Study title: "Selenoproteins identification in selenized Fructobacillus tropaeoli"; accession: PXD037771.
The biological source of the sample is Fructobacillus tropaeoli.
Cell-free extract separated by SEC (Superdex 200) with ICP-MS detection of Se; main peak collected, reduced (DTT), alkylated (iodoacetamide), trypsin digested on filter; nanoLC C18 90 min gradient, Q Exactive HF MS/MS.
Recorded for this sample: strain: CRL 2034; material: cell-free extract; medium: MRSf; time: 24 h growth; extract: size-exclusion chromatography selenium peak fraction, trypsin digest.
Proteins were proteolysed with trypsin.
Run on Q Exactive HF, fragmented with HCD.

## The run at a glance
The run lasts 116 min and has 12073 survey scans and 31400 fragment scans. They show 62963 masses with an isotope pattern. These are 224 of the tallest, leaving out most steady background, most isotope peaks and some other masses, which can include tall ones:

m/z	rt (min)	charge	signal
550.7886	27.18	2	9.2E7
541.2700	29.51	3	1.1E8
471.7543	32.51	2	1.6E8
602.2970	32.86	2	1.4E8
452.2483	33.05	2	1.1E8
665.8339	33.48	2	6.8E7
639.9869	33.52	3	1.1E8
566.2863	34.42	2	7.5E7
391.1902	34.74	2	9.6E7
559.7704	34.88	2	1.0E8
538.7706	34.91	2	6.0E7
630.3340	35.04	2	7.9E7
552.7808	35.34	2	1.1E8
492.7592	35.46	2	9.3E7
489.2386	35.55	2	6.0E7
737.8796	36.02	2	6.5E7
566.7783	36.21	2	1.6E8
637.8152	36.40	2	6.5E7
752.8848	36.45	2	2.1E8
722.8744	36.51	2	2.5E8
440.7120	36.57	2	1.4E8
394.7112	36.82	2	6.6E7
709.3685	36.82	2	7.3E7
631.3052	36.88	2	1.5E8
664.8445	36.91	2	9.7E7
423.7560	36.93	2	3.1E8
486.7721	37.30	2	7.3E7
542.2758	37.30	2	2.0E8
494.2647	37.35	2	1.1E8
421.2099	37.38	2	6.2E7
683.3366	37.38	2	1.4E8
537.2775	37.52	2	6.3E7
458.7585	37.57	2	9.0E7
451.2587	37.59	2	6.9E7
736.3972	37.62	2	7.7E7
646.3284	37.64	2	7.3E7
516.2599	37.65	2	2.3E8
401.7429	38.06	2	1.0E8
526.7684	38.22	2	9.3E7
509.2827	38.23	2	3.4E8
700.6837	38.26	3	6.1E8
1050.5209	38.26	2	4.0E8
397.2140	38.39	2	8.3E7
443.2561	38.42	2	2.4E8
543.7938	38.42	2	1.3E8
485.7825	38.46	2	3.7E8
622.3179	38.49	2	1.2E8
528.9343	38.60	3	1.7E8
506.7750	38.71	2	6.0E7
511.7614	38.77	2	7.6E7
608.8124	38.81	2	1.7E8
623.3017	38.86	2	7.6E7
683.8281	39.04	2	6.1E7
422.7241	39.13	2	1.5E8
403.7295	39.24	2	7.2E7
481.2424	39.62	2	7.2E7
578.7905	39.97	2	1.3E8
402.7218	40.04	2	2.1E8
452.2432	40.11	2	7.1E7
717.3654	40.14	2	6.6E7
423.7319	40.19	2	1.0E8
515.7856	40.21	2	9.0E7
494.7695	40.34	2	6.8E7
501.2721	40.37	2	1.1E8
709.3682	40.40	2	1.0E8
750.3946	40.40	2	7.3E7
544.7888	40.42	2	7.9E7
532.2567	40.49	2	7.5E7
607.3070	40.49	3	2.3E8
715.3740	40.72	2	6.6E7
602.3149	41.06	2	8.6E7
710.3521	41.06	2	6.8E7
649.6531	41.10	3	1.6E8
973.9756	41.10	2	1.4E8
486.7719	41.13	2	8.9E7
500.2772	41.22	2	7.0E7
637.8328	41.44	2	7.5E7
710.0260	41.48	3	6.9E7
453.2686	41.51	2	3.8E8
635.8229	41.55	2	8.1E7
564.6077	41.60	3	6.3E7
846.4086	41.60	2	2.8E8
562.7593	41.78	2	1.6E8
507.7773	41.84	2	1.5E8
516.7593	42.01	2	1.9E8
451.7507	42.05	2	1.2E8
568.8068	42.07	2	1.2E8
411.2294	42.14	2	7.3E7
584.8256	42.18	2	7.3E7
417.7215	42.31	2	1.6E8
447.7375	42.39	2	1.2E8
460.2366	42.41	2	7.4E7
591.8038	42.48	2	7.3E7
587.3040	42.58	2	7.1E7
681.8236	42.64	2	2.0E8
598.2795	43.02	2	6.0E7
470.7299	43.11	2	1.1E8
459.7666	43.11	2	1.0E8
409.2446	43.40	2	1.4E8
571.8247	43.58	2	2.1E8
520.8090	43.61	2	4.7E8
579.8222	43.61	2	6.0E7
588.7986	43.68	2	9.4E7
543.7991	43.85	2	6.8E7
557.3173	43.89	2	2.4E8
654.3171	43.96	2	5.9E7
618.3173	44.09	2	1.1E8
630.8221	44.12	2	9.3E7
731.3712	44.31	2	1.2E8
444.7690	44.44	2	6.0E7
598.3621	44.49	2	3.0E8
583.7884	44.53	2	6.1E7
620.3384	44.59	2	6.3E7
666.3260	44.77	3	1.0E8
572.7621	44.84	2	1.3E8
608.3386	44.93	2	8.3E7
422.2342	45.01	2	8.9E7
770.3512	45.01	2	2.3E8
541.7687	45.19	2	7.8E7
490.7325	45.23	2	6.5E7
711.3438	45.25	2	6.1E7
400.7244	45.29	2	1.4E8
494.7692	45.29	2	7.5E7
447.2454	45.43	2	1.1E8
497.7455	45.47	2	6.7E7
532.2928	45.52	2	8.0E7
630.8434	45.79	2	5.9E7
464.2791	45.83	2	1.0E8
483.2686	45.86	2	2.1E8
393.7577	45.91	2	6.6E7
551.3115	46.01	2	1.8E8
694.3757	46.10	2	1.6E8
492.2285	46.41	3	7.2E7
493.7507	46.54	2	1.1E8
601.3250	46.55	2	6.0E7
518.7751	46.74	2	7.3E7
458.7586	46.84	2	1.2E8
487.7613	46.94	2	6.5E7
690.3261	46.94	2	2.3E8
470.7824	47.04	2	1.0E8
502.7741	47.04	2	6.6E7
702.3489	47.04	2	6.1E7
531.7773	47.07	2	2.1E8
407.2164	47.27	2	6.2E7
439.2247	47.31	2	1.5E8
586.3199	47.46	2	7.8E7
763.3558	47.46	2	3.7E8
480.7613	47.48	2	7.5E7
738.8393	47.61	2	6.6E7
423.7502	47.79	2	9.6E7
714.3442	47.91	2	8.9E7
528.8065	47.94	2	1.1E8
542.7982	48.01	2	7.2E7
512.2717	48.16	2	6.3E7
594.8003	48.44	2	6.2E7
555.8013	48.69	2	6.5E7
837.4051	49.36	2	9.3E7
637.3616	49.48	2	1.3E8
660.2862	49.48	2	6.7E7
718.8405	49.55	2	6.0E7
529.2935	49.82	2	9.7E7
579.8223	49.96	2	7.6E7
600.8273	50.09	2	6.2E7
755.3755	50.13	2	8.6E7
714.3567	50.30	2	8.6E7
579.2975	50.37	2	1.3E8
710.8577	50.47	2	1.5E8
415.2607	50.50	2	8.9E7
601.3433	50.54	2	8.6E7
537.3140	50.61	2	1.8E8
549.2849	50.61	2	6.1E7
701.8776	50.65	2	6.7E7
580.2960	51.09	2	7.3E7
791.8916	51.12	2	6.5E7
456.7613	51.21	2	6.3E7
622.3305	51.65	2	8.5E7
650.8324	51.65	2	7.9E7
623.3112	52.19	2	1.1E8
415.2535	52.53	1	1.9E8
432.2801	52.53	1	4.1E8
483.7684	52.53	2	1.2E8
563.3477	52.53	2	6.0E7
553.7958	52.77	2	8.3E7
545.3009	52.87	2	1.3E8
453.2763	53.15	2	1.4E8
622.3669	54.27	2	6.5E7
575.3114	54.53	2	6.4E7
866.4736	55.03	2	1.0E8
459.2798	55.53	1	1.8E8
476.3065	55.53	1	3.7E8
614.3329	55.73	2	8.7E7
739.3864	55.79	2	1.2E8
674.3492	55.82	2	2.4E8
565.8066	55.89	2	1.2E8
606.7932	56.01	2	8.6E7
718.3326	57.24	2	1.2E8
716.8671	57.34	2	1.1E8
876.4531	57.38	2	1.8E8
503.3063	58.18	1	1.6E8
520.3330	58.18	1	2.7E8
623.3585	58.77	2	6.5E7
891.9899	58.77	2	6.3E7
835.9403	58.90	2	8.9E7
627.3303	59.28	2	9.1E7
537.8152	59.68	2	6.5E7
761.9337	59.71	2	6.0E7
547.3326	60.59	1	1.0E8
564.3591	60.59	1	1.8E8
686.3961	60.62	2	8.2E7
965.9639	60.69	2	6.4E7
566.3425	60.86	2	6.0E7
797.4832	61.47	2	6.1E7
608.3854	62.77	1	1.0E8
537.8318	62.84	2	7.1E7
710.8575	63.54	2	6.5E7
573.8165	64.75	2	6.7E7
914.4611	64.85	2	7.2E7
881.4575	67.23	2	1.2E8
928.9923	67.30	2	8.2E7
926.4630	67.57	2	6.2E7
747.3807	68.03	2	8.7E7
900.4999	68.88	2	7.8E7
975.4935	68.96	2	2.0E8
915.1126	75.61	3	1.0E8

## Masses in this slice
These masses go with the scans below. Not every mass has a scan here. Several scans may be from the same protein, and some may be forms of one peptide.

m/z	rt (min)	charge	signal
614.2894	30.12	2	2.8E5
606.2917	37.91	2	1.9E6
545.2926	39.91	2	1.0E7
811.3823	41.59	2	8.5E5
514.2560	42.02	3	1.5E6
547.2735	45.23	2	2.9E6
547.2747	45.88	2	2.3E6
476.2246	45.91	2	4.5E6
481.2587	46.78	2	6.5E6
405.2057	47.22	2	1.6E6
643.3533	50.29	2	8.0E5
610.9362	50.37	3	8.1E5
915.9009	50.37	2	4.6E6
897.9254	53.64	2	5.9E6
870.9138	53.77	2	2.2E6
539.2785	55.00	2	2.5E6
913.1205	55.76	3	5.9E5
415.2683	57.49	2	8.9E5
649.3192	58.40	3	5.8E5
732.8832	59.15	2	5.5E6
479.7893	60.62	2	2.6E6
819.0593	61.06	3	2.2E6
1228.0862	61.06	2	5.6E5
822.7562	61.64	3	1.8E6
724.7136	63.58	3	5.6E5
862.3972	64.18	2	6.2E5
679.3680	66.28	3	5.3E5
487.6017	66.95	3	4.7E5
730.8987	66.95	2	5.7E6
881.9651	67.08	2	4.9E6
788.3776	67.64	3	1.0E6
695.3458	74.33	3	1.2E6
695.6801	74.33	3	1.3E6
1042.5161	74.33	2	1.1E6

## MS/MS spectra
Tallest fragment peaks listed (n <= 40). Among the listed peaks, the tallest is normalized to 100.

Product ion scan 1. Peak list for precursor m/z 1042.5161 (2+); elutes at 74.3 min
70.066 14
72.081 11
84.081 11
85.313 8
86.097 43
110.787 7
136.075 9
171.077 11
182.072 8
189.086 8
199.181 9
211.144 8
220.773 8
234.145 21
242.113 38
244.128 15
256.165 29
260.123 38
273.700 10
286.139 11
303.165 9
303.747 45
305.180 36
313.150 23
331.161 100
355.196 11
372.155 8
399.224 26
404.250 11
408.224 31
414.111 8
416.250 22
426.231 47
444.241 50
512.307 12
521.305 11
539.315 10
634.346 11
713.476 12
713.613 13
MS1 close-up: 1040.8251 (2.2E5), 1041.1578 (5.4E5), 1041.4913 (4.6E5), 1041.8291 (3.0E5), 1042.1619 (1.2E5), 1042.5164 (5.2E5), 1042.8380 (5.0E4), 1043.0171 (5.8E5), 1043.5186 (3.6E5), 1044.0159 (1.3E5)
Ions assigned: 72.081 (imm. V) | 84.081 (imm. K-NH3) | 86.097 (imm. L/I) | 136.075 (imm. Y) | 171.077 (b2-H2O) | 189.086 (b2) | 234.145 (y2) | 242.113 (b3-H2O) | 244.128 (internal TAA) | 256.165 (internal AAL) | 260.123 (b3) | 303.165 (a4) | 305.180 (y3) | 313.150 (b4-H2O) | 331.161 (b4) | 404.250 (y4) | 416.250 (a5) | 426.231 (b5-H2O) | 444.241 (b5) | 539.315 (b6-H2O) | 634.346 (y6)
Putative peptide: STAALLGQDAYDLMTEVASK
Reliability: 90%
From: Gluconate kinase (FTRO_0030910, A0A3F3GYL8)

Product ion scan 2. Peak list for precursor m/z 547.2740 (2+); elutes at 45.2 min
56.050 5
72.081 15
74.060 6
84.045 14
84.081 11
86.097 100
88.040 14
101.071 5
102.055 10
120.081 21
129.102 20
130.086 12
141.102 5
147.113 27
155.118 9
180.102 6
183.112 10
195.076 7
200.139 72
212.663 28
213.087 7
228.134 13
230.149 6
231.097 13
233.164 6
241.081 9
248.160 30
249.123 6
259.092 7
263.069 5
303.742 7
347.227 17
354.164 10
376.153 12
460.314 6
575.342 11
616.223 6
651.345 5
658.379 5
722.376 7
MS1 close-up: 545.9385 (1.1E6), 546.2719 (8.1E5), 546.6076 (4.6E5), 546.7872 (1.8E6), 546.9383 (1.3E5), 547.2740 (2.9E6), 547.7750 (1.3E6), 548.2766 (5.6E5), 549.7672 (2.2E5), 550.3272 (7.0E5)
Ions assigned: 72.081 (imm. V) | 74.060 (imm. T) | 84.045 (imm. E-H2O) | 84.081 (imm. K-NH3) | 86.097 (imm. L/I) | 88.040 (imm. D) | 102.055 (a1) | 129.102 (y1-H2O) | 130.086 (y1-NH3) | 147.113 (y1) | 230.149 (y2-H2O) | 231.097 (a2) | 241.081 (b2-H2O) | 248.160 (y2) | 259.092 (b2) | 263.069 (internal M(+15.99)D) | 347.227 (y3) | 354.164 (b3-H2O) | 376.153 (internal LM(+15.99)D) | 460.314 (y4) | 575.342 (y5) | 616.223 (b5-H2O) | 658.379 (y6-CH4SO) | 722.376 (y6)
Putative peptide: EELM(+15.99)DIVTK
Reliability: 99%
From: biotin carboxylase (FTRO_0041150, A0A3F3H192)

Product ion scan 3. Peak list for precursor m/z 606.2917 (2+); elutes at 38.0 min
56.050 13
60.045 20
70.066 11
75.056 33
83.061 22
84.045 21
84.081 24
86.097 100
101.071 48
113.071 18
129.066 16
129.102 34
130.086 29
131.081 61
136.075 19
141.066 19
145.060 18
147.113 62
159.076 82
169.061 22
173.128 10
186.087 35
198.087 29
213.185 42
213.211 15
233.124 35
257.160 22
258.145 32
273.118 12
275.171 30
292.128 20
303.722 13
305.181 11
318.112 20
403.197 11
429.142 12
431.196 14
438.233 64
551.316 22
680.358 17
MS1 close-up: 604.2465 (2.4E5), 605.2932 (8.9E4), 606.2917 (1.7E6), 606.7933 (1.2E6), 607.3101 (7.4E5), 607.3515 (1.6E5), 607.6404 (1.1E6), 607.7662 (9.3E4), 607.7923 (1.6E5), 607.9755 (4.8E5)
Ions assigned: 60.045 (imm. S) | 84.045 (imm. E-H2O) | 84.081 (imm. K-NH3) | 86.097 (imm. L/I) | 101.071 (imm. Q) | 129.102 (y1-H2O) | 130.086 (y1-NH3) | 131.081 (a2) | 136.075 (imm. Y) | 141.066 (b2-H2O) | 145.060 (internal SG) | 147.113 (y1) | 159.076 (b2) | 186.087 (internal GQ) | 198.087 (b3-H2O) | 257.160 (y2-H2O) | 258.145 (y2-NH3) | 273.118 (internal SGQ) | 275.171 (y2) | 292.128 (internal YQ) | 318.112 (internal GME) | 431.196 (internal GMEI) | 438.233 (y3) | 551.316 (y4) | 680.358 (y5)
Putative peptide: ASGQGMEIYQK
Reliability: 99%
From: Gluconate kinase (FTRO_0030910, A0A3F3GYL8)

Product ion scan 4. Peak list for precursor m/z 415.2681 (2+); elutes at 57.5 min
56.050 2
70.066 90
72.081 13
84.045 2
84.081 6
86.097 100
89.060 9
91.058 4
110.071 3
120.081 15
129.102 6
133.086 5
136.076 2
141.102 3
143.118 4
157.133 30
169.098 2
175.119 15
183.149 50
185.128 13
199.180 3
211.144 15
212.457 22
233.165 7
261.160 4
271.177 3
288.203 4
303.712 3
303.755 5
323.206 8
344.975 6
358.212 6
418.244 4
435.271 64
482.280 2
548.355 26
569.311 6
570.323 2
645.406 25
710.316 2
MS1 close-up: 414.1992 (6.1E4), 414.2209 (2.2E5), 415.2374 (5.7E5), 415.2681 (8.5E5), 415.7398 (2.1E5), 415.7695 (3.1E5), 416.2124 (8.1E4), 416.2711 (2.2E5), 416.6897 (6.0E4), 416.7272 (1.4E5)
Ions assigned: 70.066 (imm. P) | 86.097 (imm. L/I) | 120.081 (imm. F) | 141.102 (internal AP-CO) | 157.133 (a2) | 169.098 (internal AP) | 175.119 (y1) | 183.149 (internal PI-CO) | 185.128 (b2) | 211.144 (internal PI) | 233.165 (internal IF-CO) | 261.160 (internal IF) | 271.177 (y2-NH3) | 288.203 (y2) | 323.206 (y5²⁺) | 358.212 (internal PIF) | 418.244 (y3-NH3) | 435.271 (y3) | 548.355 (y4) | 645.406 (y5)
Putative peptide: LAPIFIR
Reliability: 98%
From: Gluconate kinase (FTRO_0030910, A0A3F3GYL8)

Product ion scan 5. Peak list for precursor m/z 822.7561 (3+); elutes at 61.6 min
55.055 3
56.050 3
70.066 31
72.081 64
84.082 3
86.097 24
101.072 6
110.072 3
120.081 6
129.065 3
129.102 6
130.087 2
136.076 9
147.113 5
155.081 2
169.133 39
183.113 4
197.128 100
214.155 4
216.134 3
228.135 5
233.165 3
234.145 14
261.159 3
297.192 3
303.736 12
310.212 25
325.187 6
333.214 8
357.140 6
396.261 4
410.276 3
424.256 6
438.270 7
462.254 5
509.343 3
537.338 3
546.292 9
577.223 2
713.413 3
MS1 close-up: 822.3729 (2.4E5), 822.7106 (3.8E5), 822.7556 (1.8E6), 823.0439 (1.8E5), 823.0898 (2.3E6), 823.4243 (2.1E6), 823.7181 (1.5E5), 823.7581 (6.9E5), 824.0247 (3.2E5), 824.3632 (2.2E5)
Ions assigned: 70.066 (imm. P) | 72.081 (imm. V) | 84.082 (imm. K-NH3) | 86.097 (imm. L/I) | 101.072 (a2) | 110.072 (imm. H) | 129.065 (b2) | 129.102 (y1-H2O) | 130.087 (y1-NH3) | 136.076 (imm. Y) | 147.113 (y1) | 155.081 (internal PG) | 169.133 (internal VP-CO) | 197.128 (internal VP) | 216.134 (y2-H2O) | 228.135 (b3) | 234.145 (y2) | 297.192 (a4) | 310.212 (internal PVI) | 325.187 (b4) | 333.214 (y3) | 357.140 (internal PGSD) | 396.261 (a5) | 424.256 (b5) | 462.254 (y4) | 509.343 (a6) | 537.338 (b6) | 577.223 (internal PGSDGY)
Putative peptide: AGVPVIPGSDGYIHNVDEAIEVSK
Reliability: 90%
From: biotin carboxylase (FTRO_0041150, A0A3F3H192)

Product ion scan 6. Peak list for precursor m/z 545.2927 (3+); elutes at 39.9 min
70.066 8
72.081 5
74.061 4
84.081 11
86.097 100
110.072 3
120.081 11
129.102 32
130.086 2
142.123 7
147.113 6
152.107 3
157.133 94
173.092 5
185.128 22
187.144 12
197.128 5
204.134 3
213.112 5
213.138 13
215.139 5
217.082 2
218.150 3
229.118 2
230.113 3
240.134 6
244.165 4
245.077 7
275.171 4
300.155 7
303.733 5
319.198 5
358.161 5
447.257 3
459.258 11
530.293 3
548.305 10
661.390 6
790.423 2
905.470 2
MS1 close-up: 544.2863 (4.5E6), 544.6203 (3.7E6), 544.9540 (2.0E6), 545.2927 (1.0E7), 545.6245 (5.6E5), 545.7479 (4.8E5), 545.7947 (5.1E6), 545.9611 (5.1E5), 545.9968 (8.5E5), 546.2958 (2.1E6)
Ions assigned: 70.066 (imm. P) | 74.061 (y1²⁺) | 84.081 (imm. K-NH3) | 86.097 (imm. L/I) | 120.081 (imm. F) | 129.102 (y1-H2O) | 130.086 (y1-NH3) | 147.113 (y1) | 173.092 (y4-NH3²⁺) | 187.144 (a2) | 197.128 (b2-H2O) | 204.134 (y2) | 215.139 (b2) | 275.171 (y3) | 459.258 (y5) | 530.293 (y6)
Putative peptide: LTAEKPEANFAPSAGK at M+3
Reliability: 75%
From: biotin carboxylase (FTRO_0041150, A0A3F3H192), if the peptide is right

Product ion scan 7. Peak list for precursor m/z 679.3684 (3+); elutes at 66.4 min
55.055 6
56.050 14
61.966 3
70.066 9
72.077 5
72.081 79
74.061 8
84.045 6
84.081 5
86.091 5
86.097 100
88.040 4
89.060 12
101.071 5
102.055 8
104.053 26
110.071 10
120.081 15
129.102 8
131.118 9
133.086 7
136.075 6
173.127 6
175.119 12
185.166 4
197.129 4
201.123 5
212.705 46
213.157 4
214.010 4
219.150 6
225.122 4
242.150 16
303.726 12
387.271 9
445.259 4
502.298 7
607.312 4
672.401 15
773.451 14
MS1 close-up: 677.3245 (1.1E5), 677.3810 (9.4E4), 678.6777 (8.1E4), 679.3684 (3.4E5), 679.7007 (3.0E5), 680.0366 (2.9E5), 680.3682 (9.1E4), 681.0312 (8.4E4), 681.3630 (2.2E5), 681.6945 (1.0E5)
Ions assigned: 70.066 (imm. P) | 72.081 (imm. V) | 74.061 (imm. T) | 84.045 (imm. E-H2O) | 86.097 (imm. L/I) | 88.040 (imm. D) | 101.071 (imm. Q) | 102.055 (imm. E) | 104.053 (imm. M) | 110.071 (imm. H) | 173.127 (internal VT-CO) | 175.119 (y1) | 197.129 (internal PV) | 201.123 (internal VT) | 225.122 (b2-NH3) | 242.150 (b2) | 387.271 (y3) | 502.298 (y4) | 672.401 (y6) | 773.451 (y7)
Putative peptide: IQVEHPVTEMVTGLDLVR
Reliability: 90%
From: biotin carboxylase (FTRO_0041150, A0A3F3H192)

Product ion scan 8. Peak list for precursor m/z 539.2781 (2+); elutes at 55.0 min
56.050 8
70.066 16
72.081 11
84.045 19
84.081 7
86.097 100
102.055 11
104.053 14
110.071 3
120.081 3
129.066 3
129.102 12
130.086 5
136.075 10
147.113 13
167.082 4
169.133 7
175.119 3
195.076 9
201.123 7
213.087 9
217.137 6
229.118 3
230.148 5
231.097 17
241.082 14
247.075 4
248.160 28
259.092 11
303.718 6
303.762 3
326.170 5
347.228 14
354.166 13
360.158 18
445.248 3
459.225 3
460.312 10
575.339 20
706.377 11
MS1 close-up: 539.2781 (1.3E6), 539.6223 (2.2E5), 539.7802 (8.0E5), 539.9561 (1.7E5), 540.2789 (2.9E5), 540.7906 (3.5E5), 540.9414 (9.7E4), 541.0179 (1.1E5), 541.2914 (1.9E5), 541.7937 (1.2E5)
Compared with scan 2, this peptide measures about 15.99 Da lighter. Shared peaks include scan 2's b2, y1, y2, y3, y4 and y5. Shifted by that mass: that scan's y6 to 706.377.
Ions assigned: 72.081 (imm. V) | 84.045 (imm. E-H2O) | 84.081 (imm. K-NH3) | 86.097 (imm. L/I) | 102.055 (a1) | 104.053 (imm. M) | 129.102 (y1-H2O) | 130.086 (y1-NH3) | 147.113 (y1) | 201.123 (internal VT) | 229.118 (internal DI) | 230.148 (y2-H2O) | 231.097 (a2) | 241.082 (b2-H2O) | 247.075 (internal MD) | 248.160 (y2) | 259.092 (b2) | 347.228 (y3) | 354.166 (b3-H2O) | 360.158 (internal LMD) | 459.225 (internal MDIV) | 460.312 (y4) | 575.339 (y5) | 706.377 (y6)
Putative peptide: EELMDIVTK
Reliability: 99%
From: biotin carboxylase (FTRO_0041150, A0A3F3H192)

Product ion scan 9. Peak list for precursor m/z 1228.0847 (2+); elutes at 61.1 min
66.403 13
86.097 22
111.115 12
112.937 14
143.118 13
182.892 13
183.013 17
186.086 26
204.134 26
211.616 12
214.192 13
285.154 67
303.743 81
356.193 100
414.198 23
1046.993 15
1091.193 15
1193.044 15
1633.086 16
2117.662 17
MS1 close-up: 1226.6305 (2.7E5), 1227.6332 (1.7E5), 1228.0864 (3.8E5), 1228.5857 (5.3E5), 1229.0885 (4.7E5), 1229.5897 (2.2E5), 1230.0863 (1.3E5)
Ions assigned: 86.097 (imm. L/I) | 143.118 (a2) | 186.086 (internal NA) | 204.134 (y2) | 285.154 (b3) | 356.193 (b4) | 414.198 (internal NAID)
Putative peptide: AVNAIDYENTGTIEFLQDQEGK
Reliability: 60%
From: biotin carboxylase (FTRO_0041150, A0A3F3H192), if the peptide is right

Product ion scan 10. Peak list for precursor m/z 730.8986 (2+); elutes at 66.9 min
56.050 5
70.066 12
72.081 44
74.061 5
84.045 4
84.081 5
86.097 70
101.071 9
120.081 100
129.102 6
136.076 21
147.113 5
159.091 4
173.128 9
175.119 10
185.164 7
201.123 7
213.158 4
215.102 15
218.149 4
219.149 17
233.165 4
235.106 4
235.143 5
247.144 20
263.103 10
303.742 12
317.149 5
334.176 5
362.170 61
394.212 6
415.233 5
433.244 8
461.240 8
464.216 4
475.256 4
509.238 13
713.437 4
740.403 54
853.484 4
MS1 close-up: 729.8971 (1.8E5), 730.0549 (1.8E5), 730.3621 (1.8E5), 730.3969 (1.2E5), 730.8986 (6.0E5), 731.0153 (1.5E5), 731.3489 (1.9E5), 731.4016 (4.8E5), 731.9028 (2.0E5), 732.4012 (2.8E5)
Ions assigned: 70.066 (imm. P) | 72.081 (imm. V) | 74.061 (imm. T) | 86.097 (imm. L/I) | 120.081 (imm. F) | 175.119 (y1) | 215.102 (b2) | 219.149 (internal FV-CO) | 235.106 (internal DF-CO) | 247.144 (internal FV) | 263.103 (internal DF) | 334.176 (a3) | 362.170 (b3) | 394.212 (internal FVF) | 433.244 (a4) | 461.240 (b4) | 509.238 (internal DFVF) | 740.403 (y8) | 853.484 (y9)
Putative peptide: VDFVFLPTGGPGVR
Reliability: 90%
From: biotin carboxylase (FTRO_0041150, A0A3F3H192)

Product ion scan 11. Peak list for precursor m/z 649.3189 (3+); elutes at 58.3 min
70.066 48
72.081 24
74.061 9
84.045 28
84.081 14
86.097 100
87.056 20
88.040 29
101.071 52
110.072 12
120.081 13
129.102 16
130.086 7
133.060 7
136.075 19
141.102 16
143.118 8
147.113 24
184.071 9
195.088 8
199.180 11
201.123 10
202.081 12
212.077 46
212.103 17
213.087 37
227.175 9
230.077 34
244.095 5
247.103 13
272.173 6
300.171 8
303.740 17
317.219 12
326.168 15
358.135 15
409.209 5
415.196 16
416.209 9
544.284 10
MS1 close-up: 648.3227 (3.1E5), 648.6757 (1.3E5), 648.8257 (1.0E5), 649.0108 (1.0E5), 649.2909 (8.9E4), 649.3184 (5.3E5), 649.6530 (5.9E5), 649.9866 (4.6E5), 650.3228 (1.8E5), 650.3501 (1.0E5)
Ions assigned: 70.066 (imm. P) | 74.061 (y1²⁺) | 84.045 (imm. Q-NH3) | 84.081 (imm. K-NH3) | 86.097 (imm. L/I) | 87.056 (a1) | 88.040 (imm. D) | 101.071 (imm. Q) | 110.072 (imm. H) | 129.102 (y1-H2O) | 130.086 (y1-NH3) | 136.075 (imm. Y) | 147.113 (y1) | 202.081 (a2) | 213.087 (internal PD) | 230.077 (b2) | 244.095 (internal DQ) | 317.219 (y3) | 326.168 (internal PDI) | 358.135 (b3)
Putative peptide: NDQPDIYNNAAHYLGIK
Reliability: 90%
From: Gluconate kinase (FTRO_0030910, A0A3F3GYL8)

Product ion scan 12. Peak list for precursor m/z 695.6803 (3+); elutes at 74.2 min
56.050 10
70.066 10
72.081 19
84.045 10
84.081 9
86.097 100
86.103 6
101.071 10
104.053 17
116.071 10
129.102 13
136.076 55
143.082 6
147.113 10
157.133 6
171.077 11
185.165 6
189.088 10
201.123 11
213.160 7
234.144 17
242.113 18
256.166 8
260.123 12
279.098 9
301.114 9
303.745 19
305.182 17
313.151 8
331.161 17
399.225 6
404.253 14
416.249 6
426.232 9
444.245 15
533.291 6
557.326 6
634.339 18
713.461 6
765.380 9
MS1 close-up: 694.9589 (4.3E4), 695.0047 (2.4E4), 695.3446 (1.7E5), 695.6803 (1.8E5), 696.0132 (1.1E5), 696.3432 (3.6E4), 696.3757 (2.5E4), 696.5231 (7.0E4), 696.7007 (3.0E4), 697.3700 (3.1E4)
Ions assigned: 72.081 (imm. V) | 84.045 (imm. E-H2O) | 84.081 (imm. K-NH3) | 86.097 (imm. L/I) | 101.071 (imm. Q) | 104.053 (imm. M) | 129.102 (y1-H2O) | 136.076 (imm. Y) | 143.082 (internal AA) | 147.113 (y1) | 171.077 (b2-H2O) | 189.088 (b2) | 234.144 (y2) | 242.113 (b3-H2O) | 256.166 (internal AAL) | 260.123 (b3) | 279.098 (internal YD) | 301.114 (internal GQD) | 305.182 (y3) | 313.151 (b4-H2O) | 331.161 (b4) | 404.253 (y4) | 416.249 (a5) | 426.232 (b5-H2O) | 444.245 (b5) | 533.291 (y5) | 557.326 (b6) | 634.339 (y6) | 765.380 (y7)
Putative peptide: STAALLGQDAYDLMTEVASK at M+1
Reliability: 99%
From: Gluconate kinase (FTRO_0030910, A0A3F3GYL8)

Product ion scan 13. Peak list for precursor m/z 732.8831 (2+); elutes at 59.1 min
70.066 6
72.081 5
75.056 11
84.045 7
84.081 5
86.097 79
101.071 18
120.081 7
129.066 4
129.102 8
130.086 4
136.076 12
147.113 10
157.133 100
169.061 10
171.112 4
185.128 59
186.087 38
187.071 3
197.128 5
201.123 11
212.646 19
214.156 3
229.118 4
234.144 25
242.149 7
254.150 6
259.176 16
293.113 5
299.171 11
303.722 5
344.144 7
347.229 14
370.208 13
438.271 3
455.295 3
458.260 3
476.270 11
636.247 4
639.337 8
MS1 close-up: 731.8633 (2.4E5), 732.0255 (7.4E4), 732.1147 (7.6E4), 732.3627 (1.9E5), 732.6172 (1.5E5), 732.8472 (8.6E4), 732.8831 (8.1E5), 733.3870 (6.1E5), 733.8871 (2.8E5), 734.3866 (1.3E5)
Ions assigned: 84.045 (imm. E-H2O) | 84.081 (imm. K-NH3) | 86.097 (imm. L/I) | 101.071 (imm. Q) | 129.102 (y1-H2O) | 130.086 (y1-NH3) | 136.076 (imm. Y) | 147.113 (y1) | 157.133 (a2) | 171.112 (internal LG) | 185.128 (b2) | 186.087 (internal GQ) | 201.123 (internal IS) | 214.156 (a3) | 229.118 (internal ID) | 234.144 (y2) | 242.149 (b3) | 293.113 (internal YE) | 299.171 (internal LGQ) | 344.144 (internal IDD) | 347.229 (y3) | 370.208 (b4) | 458.260 (y4-H2O) | 476.270 (y4) | 639.337 (y5)
Putative peptide: ALGQIDDLYEISK
Reliability: 99%
From: Gluconate kinase (FTRO_0030910, A0A3F3GYL8)

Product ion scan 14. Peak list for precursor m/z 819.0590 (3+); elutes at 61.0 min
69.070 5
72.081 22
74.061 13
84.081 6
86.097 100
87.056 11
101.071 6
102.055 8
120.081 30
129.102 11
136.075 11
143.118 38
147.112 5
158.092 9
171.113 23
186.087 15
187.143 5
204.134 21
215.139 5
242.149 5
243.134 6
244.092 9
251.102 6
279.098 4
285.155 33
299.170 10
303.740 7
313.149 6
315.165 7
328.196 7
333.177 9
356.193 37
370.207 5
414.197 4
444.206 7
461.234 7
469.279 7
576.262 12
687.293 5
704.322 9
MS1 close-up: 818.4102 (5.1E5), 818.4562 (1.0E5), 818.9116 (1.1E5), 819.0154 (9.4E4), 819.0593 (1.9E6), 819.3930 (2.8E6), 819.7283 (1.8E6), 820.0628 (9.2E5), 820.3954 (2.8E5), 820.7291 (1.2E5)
Ions assigned: 72.081 (imm. V) | 74.061 (y1²⁺) | 84.081 (imm. K-NH3) | 86.097 (imm. L/I) | 87.056 (imm. N) | 101.071 (imm. Q) | 102.055 (imm. E) | 120.081 (imm. F) | 129.102 (y1-H2O) | 136.075 (imm. Y) | 143.118 (a2) | 147.112 (y1) | 158.092 (internal NA-CO) | 171.113 (b2) | 186.087 (internal NA) | 187.143 (internal TI-CO) | 204.134 (y2) | 215.139 (internal TI) | 242.149 (internal LQ) | 243.134 (internal IE) | 244.092 (internal EN) | 251.102 (internal DY-CO) | 279.098 (internal DY) | 285.155 (b3) | 299.170 (internal NAI) | 315.165 (y3-H2O) | 328.196 (a4) | 333.177 (y3) | 356.193 (b4) | 414.197 (internal NAID) | 444.206 (y4-NH3) | 461.234 (y4) | 469.279 (b5) | 576.262 (y5) | 687.293 (y6-NH3) | 704.322 (y6)
Putative peptide: AVNAIDYENTGTIEFLQDQEGK
Reliability: 90%
From: biotin carboxylase (FTRO_0041150, A0A3F3H192)

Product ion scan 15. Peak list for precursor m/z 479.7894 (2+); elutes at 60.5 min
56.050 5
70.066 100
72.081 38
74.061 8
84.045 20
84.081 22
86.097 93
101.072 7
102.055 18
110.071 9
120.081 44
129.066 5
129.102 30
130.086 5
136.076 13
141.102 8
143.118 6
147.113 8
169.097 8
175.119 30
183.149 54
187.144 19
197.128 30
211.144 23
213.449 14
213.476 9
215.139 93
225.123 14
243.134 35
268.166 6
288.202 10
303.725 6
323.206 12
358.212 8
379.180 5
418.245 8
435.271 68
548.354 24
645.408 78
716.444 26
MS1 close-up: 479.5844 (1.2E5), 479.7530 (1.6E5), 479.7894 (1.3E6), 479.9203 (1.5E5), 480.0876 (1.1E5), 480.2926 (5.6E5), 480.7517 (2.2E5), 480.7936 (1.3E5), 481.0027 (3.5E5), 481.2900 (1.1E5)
Compared with scan 4, this peptide measures about 129.04 Da heavier. Shared peaks include scan 4's y1, y2, y3, y4, y5 and y5²⁺.
Ions assigned: 70.066 (imm. P) | 84.045 (imm. E-H2O) | 86.097 (imm. L/I) | 102.055 (a1) | 120.081 (imm. F) | 141.102 (internal AP-CO) | 169.097 (internal AP) | 175.119 (y1) | 183.149 (internal PI-CO) | 211.144 (internal PI) | 215.139 (a2) | 225.123 (b2-H2O) | 243.134 (b2) | 288.202 (y2) | 323.206 (y5²⁺) | 358.212 (internal PIF) | 418.245 (y3-NH3) | 435.271 (y3) | 548.354 (y4) | 645.408 (y5) | 716.444 (y6)
Putative peptide: ELAPIFIR
Reliability: 99%
From: Gluconate kinase (FTRO_0030910, A0A3F3GYL8)

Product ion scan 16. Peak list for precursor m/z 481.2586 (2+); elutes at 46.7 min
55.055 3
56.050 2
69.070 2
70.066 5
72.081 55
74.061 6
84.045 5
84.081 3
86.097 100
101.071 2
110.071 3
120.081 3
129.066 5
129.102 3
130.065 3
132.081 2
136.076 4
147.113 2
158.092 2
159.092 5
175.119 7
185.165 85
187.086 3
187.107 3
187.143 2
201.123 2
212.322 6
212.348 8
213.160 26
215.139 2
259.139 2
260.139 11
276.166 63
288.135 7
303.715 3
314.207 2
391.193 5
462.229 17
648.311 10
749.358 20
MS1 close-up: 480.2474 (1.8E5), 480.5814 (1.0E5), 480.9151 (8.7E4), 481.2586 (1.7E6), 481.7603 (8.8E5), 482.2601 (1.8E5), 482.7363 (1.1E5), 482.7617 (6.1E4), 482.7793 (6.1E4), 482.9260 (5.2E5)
Ions assigned: 72.081 (imm. V) | 74.061 (imm. T) | 86.097 (imm. L/I) | 158.092 (y1-NH3) | 159.092 (imm. W) | 175.119 (y1) | 185.165 (a2) | 187.143 (internal IT-CO) | 213.160 (b2) | 215.139 (internal IT) | 259.139 (y2-NH3) | 260.139 (internal TW-CO) | 276.166 (y2) | 288.135 (internal TW) | 314.207 (b3) | 391.193 (y3) | 462.229 (y4) | 648.311 (y5) | 749.358 (y6)
Putative peptide: VITWADTR
Reliability: 99%
From: Gluconate kinase (FTRO_0030910, A0A3F3GYL8)

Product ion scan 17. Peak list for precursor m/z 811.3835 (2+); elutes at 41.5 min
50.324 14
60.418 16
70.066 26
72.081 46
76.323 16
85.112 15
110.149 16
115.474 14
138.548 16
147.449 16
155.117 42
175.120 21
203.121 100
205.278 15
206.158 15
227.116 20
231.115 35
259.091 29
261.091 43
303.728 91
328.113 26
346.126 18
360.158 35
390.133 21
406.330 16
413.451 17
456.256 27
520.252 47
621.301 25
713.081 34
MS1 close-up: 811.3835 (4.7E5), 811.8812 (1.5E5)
Ions assigned: 70.066 (imm. P) | 72.081 (imm. V) | 175.120 (y1) | 203.121 (a2) | 231.115 (b2) | 328.113 (internal EES-H2O) | 346.126 (internal EES) | 360.158 (b3) | 390.133 (internal MEE) | 456.256 (y4-CH4SO) | 520.252 (y4) | 621.301 (y5)
Putative peptide: VMEESPAASVTPTM(+15.99)R
Reliability: 90%
From: biotin carboxylase (FTRO_0041150, A0A3F3H192)

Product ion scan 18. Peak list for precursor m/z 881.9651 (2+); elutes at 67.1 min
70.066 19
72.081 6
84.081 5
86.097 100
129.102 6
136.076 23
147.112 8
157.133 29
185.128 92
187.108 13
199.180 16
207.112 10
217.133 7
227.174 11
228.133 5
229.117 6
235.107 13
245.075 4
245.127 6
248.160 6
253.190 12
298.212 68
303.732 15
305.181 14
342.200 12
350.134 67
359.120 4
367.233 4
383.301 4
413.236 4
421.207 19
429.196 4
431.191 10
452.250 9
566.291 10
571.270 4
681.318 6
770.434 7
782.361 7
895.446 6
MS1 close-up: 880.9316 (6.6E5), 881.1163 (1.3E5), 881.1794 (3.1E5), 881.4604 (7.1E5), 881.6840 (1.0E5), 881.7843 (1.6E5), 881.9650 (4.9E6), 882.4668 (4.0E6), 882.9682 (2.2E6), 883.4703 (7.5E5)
Ions assigned: 72.081 (imm. V) | 84.081 (imm. K-NH3) | 86.097 (imm. L/I) | 129.102 (y1-H2O) | 147.112 (y1) | 157.133 (a2) | 185.128 (b2) | 199.180 (internal LL-CO) | 227.174 (internal LL) | 229.117 (internal LD) | 245.075 (internal DE) | 248.160 (y2) | 298.212 (b3) | 305.181 (y3) | 342.200 (internal LLD) | 359.120 (internal DEN) | 452.250 (y4) | 566.291 (y5) | 681.318 (y6) | 782.361 (y7) | 895.446 (y8)
Putative peptide: ALLLDENVLTDNFGTK
Reliability: 99%
From: biotin carboxylase (FTRO_0041150, A0A3F3H192)

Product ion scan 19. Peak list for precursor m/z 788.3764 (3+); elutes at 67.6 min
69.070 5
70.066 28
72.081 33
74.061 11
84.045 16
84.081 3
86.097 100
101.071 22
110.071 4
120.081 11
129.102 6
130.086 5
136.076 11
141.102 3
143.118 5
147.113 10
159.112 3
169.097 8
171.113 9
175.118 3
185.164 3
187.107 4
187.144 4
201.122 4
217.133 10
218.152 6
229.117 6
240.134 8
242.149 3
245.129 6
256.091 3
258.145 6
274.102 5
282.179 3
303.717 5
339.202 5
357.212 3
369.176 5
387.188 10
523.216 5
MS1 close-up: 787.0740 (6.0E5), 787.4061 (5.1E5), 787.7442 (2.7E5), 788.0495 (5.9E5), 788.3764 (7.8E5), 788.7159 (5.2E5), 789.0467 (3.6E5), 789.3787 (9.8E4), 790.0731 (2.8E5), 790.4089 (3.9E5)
Ions assigned: none made
Putative peptide: no confident match

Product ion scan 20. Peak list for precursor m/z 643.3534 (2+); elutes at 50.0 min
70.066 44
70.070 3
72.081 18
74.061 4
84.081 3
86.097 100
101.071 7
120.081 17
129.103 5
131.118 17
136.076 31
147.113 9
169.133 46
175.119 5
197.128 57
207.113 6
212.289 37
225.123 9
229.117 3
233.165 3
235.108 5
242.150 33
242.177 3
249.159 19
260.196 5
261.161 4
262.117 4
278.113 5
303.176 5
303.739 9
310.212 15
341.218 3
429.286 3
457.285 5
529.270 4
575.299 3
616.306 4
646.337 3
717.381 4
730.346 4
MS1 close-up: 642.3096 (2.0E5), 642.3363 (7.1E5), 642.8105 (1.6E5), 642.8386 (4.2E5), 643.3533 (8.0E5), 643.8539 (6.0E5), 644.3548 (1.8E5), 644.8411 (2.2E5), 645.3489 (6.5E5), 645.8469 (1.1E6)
Ions assigned: 72.081 (imm. V) | 84.081 (imm. K-NH3) | 86.097 (imm. L/I) | 101.071 (imm. Q) | 129.103 (y1-H2O) | 147.113 (y1) | 225.123 (b2-NH3) | 242.150 (b2) | 260.196 (y2) | 341.218 (b3) | 575.299 (y5) | 646.337 (y6) | 717.381 (y7)
Putative peptide: LQVEVAAGEELK
Reliability: 99%
From: biotin carboxylase (FTRO_0041150, A0A3F3H192)

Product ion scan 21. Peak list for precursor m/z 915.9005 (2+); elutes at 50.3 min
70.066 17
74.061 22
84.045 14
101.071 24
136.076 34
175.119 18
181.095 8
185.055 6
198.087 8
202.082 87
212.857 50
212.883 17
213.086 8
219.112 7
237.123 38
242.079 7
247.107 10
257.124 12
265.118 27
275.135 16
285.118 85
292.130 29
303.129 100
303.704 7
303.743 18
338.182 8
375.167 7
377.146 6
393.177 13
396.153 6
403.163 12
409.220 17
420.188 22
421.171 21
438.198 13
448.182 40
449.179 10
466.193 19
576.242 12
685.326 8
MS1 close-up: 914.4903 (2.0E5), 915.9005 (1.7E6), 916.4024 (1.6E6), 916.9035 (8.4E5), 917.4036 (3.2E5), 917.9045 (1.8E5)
Ions assigned: 70.066 (imm. P) | 74.061 (imm. T) | 84.045 (imm. E-H2O) | 101.071 (imm. Q) | 136.076 (imm. Y) | 175.119 (y1) | 185.055 (b2-NH3) | 202.082 (b2) | 213.086 (internal PD) | 237.123 (internal TY-CO) | 247.107 (internal TY-H2O) | 265.118 (internal TY) | 275.135 (a3) | 285.118 (b3-H2O) | 292.130 (internal YQ) | 303.129 (b3) | 338.182 (y2) | 375.167 (internal TYQ-H2O) | 393.177 (internal TYQ) | 409.220 (y3) | 438.198 (a4) | 448.182 (b4-H2O) | 466.193 (b4) | 576.242 (b5-H2O) | 685.326 (y5)
Putative peptide: SNTYQPDPENFEAYR
Reliability: 99%
From: Gluconate kinase (FTRO_0030910, A0A3F3GYL8)

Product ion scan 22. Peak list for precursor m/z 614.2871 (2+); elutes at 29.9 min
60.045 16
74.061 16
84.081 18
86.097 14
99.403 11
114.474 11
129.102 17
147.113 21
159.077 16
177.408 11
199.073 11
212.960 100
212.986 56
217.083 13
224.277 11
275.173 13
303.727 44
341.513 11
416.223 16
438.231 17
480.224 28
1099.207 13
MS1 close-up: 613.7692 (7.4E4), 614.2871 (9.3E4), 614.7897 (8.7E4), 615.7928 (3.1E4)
Relative to scan 3, the neutral mass is about 15.99 Da heavier. Shared peaks include scan 3's b2, y1, y2 and y3.
Ions assigned: 60.045 (imm. S) | 84.081 (imm. K-NH3) | 86.097 (imm. L/I) | 129.102 (y1-H2O) | 147.113 (y1) | 159.077 (b2) | 275.173 (y2) | 438.231 (y3)
Putative peptide: ASGQGM(+15.99)EIYQK
Reliability: 90%
From: Gluconate kinase (FTRO_0030910, A0A3F3GYL8)

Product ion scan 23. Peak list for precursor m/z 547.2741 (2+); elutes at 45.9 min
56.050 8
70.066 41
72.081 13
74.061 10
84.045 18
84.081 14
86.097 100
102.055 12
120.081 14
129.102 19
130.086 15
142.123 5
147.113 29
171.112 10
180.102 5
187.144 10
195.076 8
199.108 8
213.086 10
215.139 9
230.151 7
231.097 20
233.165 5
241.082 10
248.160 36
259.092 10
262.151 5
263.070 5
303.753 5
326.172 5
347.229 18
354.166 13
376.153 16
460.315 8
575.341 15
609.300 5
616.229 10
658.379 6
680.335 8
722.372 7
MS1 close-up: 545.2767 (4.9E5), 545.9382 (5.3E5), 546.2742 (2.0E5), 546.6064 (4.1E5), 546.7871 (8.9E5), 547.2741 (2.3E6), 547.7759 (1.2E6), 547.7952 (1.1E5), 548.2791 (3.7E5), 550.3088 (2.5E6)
The same precursor as scan 2. Recurring here: that scan's b2, y1, y2, y3, y4, y5 and y6.
Ions assigned: 72.081 (imm. V) | 74.061 (imm. T) | 84.045 (imm. E-H2O) | 84.081 (imm. K-NH3) | 86.097 (imm. L/I) | 102.055 (a1) | 129.102 (y1-H2O) | 130.086 (y1-NH3) | 147.113 (y1) | 230.151 (y2-H2O) | 231.097 (a2) | 241.082 (b2-H2O) | 248.160 (y2) | 259.092 (b2) | 263.070 (internal M(+15.99)D) | 347.229 (y3) | 354.166 (b3-H2O) | 376.153 (internal LM(+15.99)D) | 460.315 (y4) | 575.341 (y5) | 616.229 (b5-H2O) | 658.379 (y6-CH4SO) | 722.372 (y6)
Putative peptide: EELM(+15.99)DIVTK
Reliability: 99%
From: biotin carboxylase (FTRO_0041150, A0A3F3H192)

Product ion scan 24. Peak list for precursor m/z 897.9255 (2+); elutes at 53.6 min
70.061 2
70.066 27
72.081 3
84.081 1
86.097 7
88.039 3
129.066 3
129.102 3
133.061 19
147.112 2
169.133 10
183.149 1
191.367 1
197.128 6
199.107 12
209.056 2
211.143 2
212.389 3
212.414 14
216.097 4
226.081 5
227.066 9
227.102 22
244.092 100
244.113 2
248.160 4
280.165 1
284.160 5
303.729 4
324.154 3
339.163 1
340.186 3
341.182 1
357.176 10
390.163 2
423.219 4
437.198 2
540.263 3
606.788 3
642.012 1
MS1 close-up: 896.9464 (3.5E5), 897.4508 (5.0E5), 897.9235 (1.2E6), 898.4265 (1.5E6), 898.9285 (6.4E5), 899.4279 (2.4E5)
Ions assigned: 70.066 (imm. P) | 72.081 (imm. V) | 84.081 (imm. K-NH3) | 86.097 (imm. L/I) | 88.039 (a1) | 129.102 (y1-H2O) | 147.112 (y1) | 169.133 (internal PV-CO) | 183.149 (internal LP-CO) | 197.128 (internal PV) | 199.107 (internal PE-CO) | 211.143 (internal LP) | 216.097 (a2) | 226.081 (b2-H2O) | 227.066 (b2-NH3) | 227.102 (internal PE) | 244.092 (b2) | 248.160 (y2) | 284.160 (internal PVS) | 324.154 (internal PEP) | 339.163 (b3-H2O) | 340.186 (internal LPE) | 357.176 (b3) | 390.163 (internal PYE) | 423.219 (internal PEPV) | 437.198 (b4-NH3) | 540.263 (y4) | 606.788 (y10²⁺)
Putative peptide: DQLPEPVSPYEYETK
Reliability: 90%
From: Gluconate kinase (FTRO_0030910, A0A3F3GYL8)

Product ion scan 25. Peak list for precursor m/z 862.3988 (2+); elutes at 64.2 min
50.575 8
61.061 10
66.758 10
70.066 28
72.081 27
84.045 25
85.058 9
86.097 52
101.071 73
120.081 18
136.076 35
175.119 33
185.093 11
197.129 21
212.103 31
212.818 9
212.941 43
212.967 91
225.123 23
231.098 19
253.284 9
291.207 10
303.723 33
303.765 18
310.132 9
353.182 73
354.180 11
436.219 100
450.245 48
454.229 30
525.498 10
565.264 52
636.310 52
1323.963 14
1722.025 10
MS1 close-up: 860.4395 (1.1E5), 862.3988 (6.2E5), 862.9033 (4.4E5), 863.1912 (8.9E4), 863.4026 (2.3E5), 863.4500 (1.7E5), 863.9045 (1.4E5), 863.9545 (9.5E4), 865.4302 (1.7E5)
Ions assigned: 84.045 (a1) | 86.097 (imm. L/I) | 101.071 (imm. Q) | 120.081 (imm. F) | 136.076 (imm. Y) | 175.119 (y1) | 197.129 (a2) | 225.123 (b2) | 231.098 (internal TE) | 353.182 (b3) | 436.219 (b4-H2O) | 450.245 (y3) | 454.229 (b4) | 636.310 (y5)
Putative peptide: (-17.03)-QLQTEYDNIADFQR
Reliability: 99%
From: Gluconate kinase (FTRO_0030910, A0A3F3GYL8)

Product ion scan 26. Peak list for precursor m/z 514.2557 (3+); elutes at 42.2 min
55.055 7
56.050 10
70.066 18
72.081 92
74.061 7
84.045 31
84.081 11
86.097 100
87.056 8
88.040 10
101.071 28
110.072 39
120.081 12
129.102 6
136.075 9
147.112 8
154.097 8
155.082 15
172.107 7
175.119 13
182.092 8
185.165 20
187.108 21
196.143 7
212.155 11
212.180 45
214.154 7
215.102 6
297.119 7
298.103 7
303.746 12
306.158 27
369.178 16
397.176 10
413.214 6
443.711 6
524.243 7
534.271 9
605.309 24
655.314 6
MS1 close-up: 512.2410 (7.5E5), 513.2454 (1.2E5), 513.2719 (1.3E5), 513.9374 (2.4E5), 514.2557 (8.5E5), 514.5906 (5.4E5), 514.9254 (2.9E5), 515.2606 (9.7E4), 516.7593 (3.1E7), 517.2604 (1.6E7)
Ions assigned: 72.081 (imm. V) | 84.045 (imm. E-H2O) | 86.097 (imm. L/I) | 88.040 (imm. D) | 101.071 (a1) | 110.072 (imm. H) | 172.107 (a2) | 175.119 (y1) | 182.092 (b2-H2O) | 187.108 (internal DV-CO) | 215.102 (internal DV) | 297.119 (b3-H2O) | 298.103 (b3-NH3) | 306.158 (y2) | 397.176 (b4-NH3) | 443.711 (y8²⁺) | 524.243 (b5-H2O) | 534.271 (y4) | 605.309 (y5)
Putative peptide: QADVQISGHAVEMR
Reliability: 90%
From: biotin carboxylase (FTRO_0041150, A0A3F3H192)

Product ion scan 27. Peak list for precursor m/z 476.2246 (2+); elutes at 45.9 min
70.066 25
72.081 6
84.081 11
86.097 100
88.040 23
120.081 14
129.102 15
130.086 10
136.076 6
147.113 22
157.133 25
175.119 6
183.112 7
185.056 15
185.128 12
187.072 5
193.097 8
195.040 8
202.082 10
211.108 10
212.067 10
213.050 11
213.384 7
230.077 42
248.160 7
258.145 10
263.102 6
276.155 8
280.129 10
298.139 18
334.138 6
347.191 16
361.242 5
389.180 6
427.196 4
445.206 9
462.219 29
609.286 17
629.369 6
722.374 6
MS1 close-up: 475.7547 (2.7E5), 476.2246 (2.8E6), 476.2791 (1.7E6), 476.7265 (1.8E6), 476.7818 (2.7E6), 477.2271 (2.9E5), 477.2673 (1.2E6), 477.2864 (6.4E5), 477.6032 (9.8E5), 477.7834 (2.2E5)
Ions assigned: 84.081 (imm. K-NH3) | 86.097 (imm. L/I) | 88.040 (a1) | 120.081 (imm. F) | 129.102 (y1-H2O) | 130.086 (y1-NH3) | 147.113 (y1) | 187.072 (internal DA) | 202.082 (a2) | 212.067 (b2-H2O) | 213.050 (b2-NH3) | 230.077 (b2) | 258.145 (y2-H2O) | 263.102 (internal FD) | 276.155 (y2) | 334.138 (internal FDA) | 347.191 (y3) | 462.219 (y4) | 609.286 (y5) | 722.374 (y6)
Putative peptide: DNLFDAEK
Reliability: 99%
From: Gluconate kinase (FTRO_0030910, A0A3F3GYL8)

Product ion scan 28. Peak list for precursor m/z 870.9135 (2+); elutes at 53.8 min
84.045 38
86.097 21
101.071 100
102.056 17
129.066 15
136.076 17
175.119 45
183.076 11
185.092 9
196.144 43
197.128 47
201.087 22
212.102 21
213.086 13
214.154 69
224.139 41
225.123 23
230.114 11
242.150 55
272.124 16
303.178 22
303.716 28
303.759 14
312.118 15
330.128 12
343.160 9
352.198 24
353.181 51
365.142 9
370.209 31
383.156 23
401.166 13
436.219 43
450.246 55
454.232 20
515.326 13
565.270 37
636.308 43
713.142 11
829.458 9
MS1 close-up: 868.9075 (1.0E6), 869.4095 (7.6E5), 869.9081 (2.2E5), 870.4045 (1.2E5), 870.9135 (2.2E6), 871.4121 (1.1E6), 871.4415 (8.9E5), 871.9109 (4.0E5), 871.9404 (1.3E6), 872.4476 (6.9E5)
Against scan 25, the neutral mass is about 17.03 Da heavier. The peaks in common include that scan's y1, y3 and y5. Shifted by that mass: scan 25's b2 to 242.150, b3 to 370.209.
Ions assigned: 84.045 (imm. E-H2O) | 86.097 (imm. L/I) | 101.071 (a1) | 102.056 (imm. E) | 136.076 (imm. Y) | 175.119 (y1) | 212.102 (internal QT-H2O) | 214.154 (a2) | 224.139 (b2-H2O) | 225.123 (b2-NH3) | 230.114 (internal QT) | 242.150 (b2) | 303.178 (y2) | 343.160 (internal DNI) | 352.198 (b3-H2O) | 353.181 (b3-NH3) | 370.209 (b3) | 450.246 (y3) | 454.232 (b4-NH3) | 565.270 (y4) | 636.308 (y5)
Putative peptide: QLQTEYDNIADFQR
Reliability: 99%
From: Gluconate kinase (FTRO_0030910, A0A3F3GYL8)

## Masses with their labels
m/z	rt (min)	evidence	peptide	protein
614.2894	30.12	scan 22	ASGQGM(+15.99)EIYQK	Gluconate kinase (A0A3F3GYL8)
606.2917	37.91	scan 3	ASGQGMEIYQK	Gluconate kinase (A0A3F3GYL8)
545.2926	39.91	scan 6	LTAEKPEANFAPSAGK at M+3 (uncertain)	biotin carboxylase (A0A3F3H192), if the peptide is right
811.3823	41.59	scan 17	VMEESPAASVTPTM(+15.99)R	biotin carboxylase (A0A3F3H192)
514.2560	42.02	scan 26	QADVQISGHAVEMR	biotin carboxylase (A0A3F3H192)
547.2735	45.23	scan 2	EELM(+15.99)DIVTK	biotin carboxylase (A0A3F3H192)
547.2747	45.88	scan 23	EELM(+15.99)DIVTK	biotin carboxylase (A0A3F3H192)
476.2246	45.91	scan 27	DNLFDAEK	Gluconate kinase (A0A3F3GYL8)
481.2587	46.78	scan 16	VITWADTR	Gluconate kinase (A0A3F3GYL8)
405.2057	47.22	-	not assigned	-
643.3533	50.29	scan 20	LQVEVAAGEELK	biotin carboxylase (A0A3F3H192)
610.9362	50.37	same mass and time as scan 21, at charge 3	SNTYQPDPENFEAYR	Gluconate kinase (A0A3F3GYL8)
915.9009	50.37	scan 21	SNTYQPDPENFEAYR	Gluconate kinase (A0A3F3GYL8)
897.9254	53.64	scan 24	DQLPEPVSPYEYETK	Gluconate kinase (A0A3F3GYL8)
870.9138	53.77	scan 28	QLQTEYDNIADFQR	Gluconate kinase (A0A3F3GYL8)
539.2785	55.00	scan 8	EELMDIVTK	biotin carboxylase (A0A3F3H192)
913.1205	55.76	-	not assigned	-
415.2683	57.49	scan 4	LAPIFIR	Gluconate kinase (A0A3F3GYL8)
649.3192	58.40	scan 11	NDQPDIYNNAAHYLGIK	Gluconate kinase (A0A3F3GYL8)
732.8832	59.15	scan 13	ALGQIDDLYEISK	Gluconate kinase (A0A3F3GYL8)
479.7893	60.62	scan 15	ELAPIFIR	Gluconate kinase (A0A3F3GYL8)
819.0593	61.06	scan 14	AVNAIDYENTGTIEFLQDQEGK	biotin carboxylase (A0A3F3H192)
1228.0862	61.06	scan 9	AVNAIDYENTGTIEFLQDQEGK (uncertain)	biotin carboxylase (A0A3F3H192), if the peptide is right
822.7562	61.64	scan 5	AGVPVIPGSDGYIHNVDEAIEVSK	biotin carboxylase (A0A3F3H192)
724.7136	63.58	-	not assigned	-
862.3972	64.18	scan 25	(-17.03)-QLQTEYDNIADFQR	Gluconate kinase (A0A3F3GYL8)
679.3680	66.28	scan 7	IQVEHPVTEMVTGLDLVR	biotin carboxylase (A0A3F3H192)
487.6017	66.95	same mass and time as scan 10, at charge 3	VDFVFLPTGGPGVR	biotin carboxylase (A0A3F3H192)
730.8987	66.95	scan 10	VDFVFLPTGGPGVR	biotin carboxylase (A0A3F3H192)
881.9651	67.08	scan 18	ALLLDENVLTDNFGTK	biotin carboxylase (A0A3F3H192)
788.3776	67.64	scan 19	not assigned	-
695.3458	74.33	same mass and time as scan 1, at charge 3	STAALLGQDAYDLMTEVASK	Gluconate kinase (A0A3F3GYL8)
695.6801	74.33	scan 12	STAALLGQDAYDLMTEVASK at M+1	Gluconate kinase (A0A3F3GYL8)
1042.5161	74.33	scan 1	STAALLGQDAYDLMTEVASK	Gluconate kinase (A0A3F3GYL8)

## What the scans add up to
- Scans 1, 3, 4, 11, 12, 13, 15, 16, 21, 22, 24, 25, 27 and 28: 11 peptides of Gluconate kinase (FTRO_0030910, A0A3F3GYL8). These scans cover residues 98-105, 115-125, 144-160, 204-218, 310-337, 452-464, 469-491 and 495-508 of its 512 residues.
- Scans 2, 5, 7, 8, 10, 14, 17, 18, 20, 23 and 26: 9 peptides of biotin carboxylase (FTRO_0041150, A0A3F3H192). These scans cover residues 126-149, 238-283, 293-322, 325-338, 355-368 and 425-440 of its 460 residues. Scans 6 and 9 may belong here too.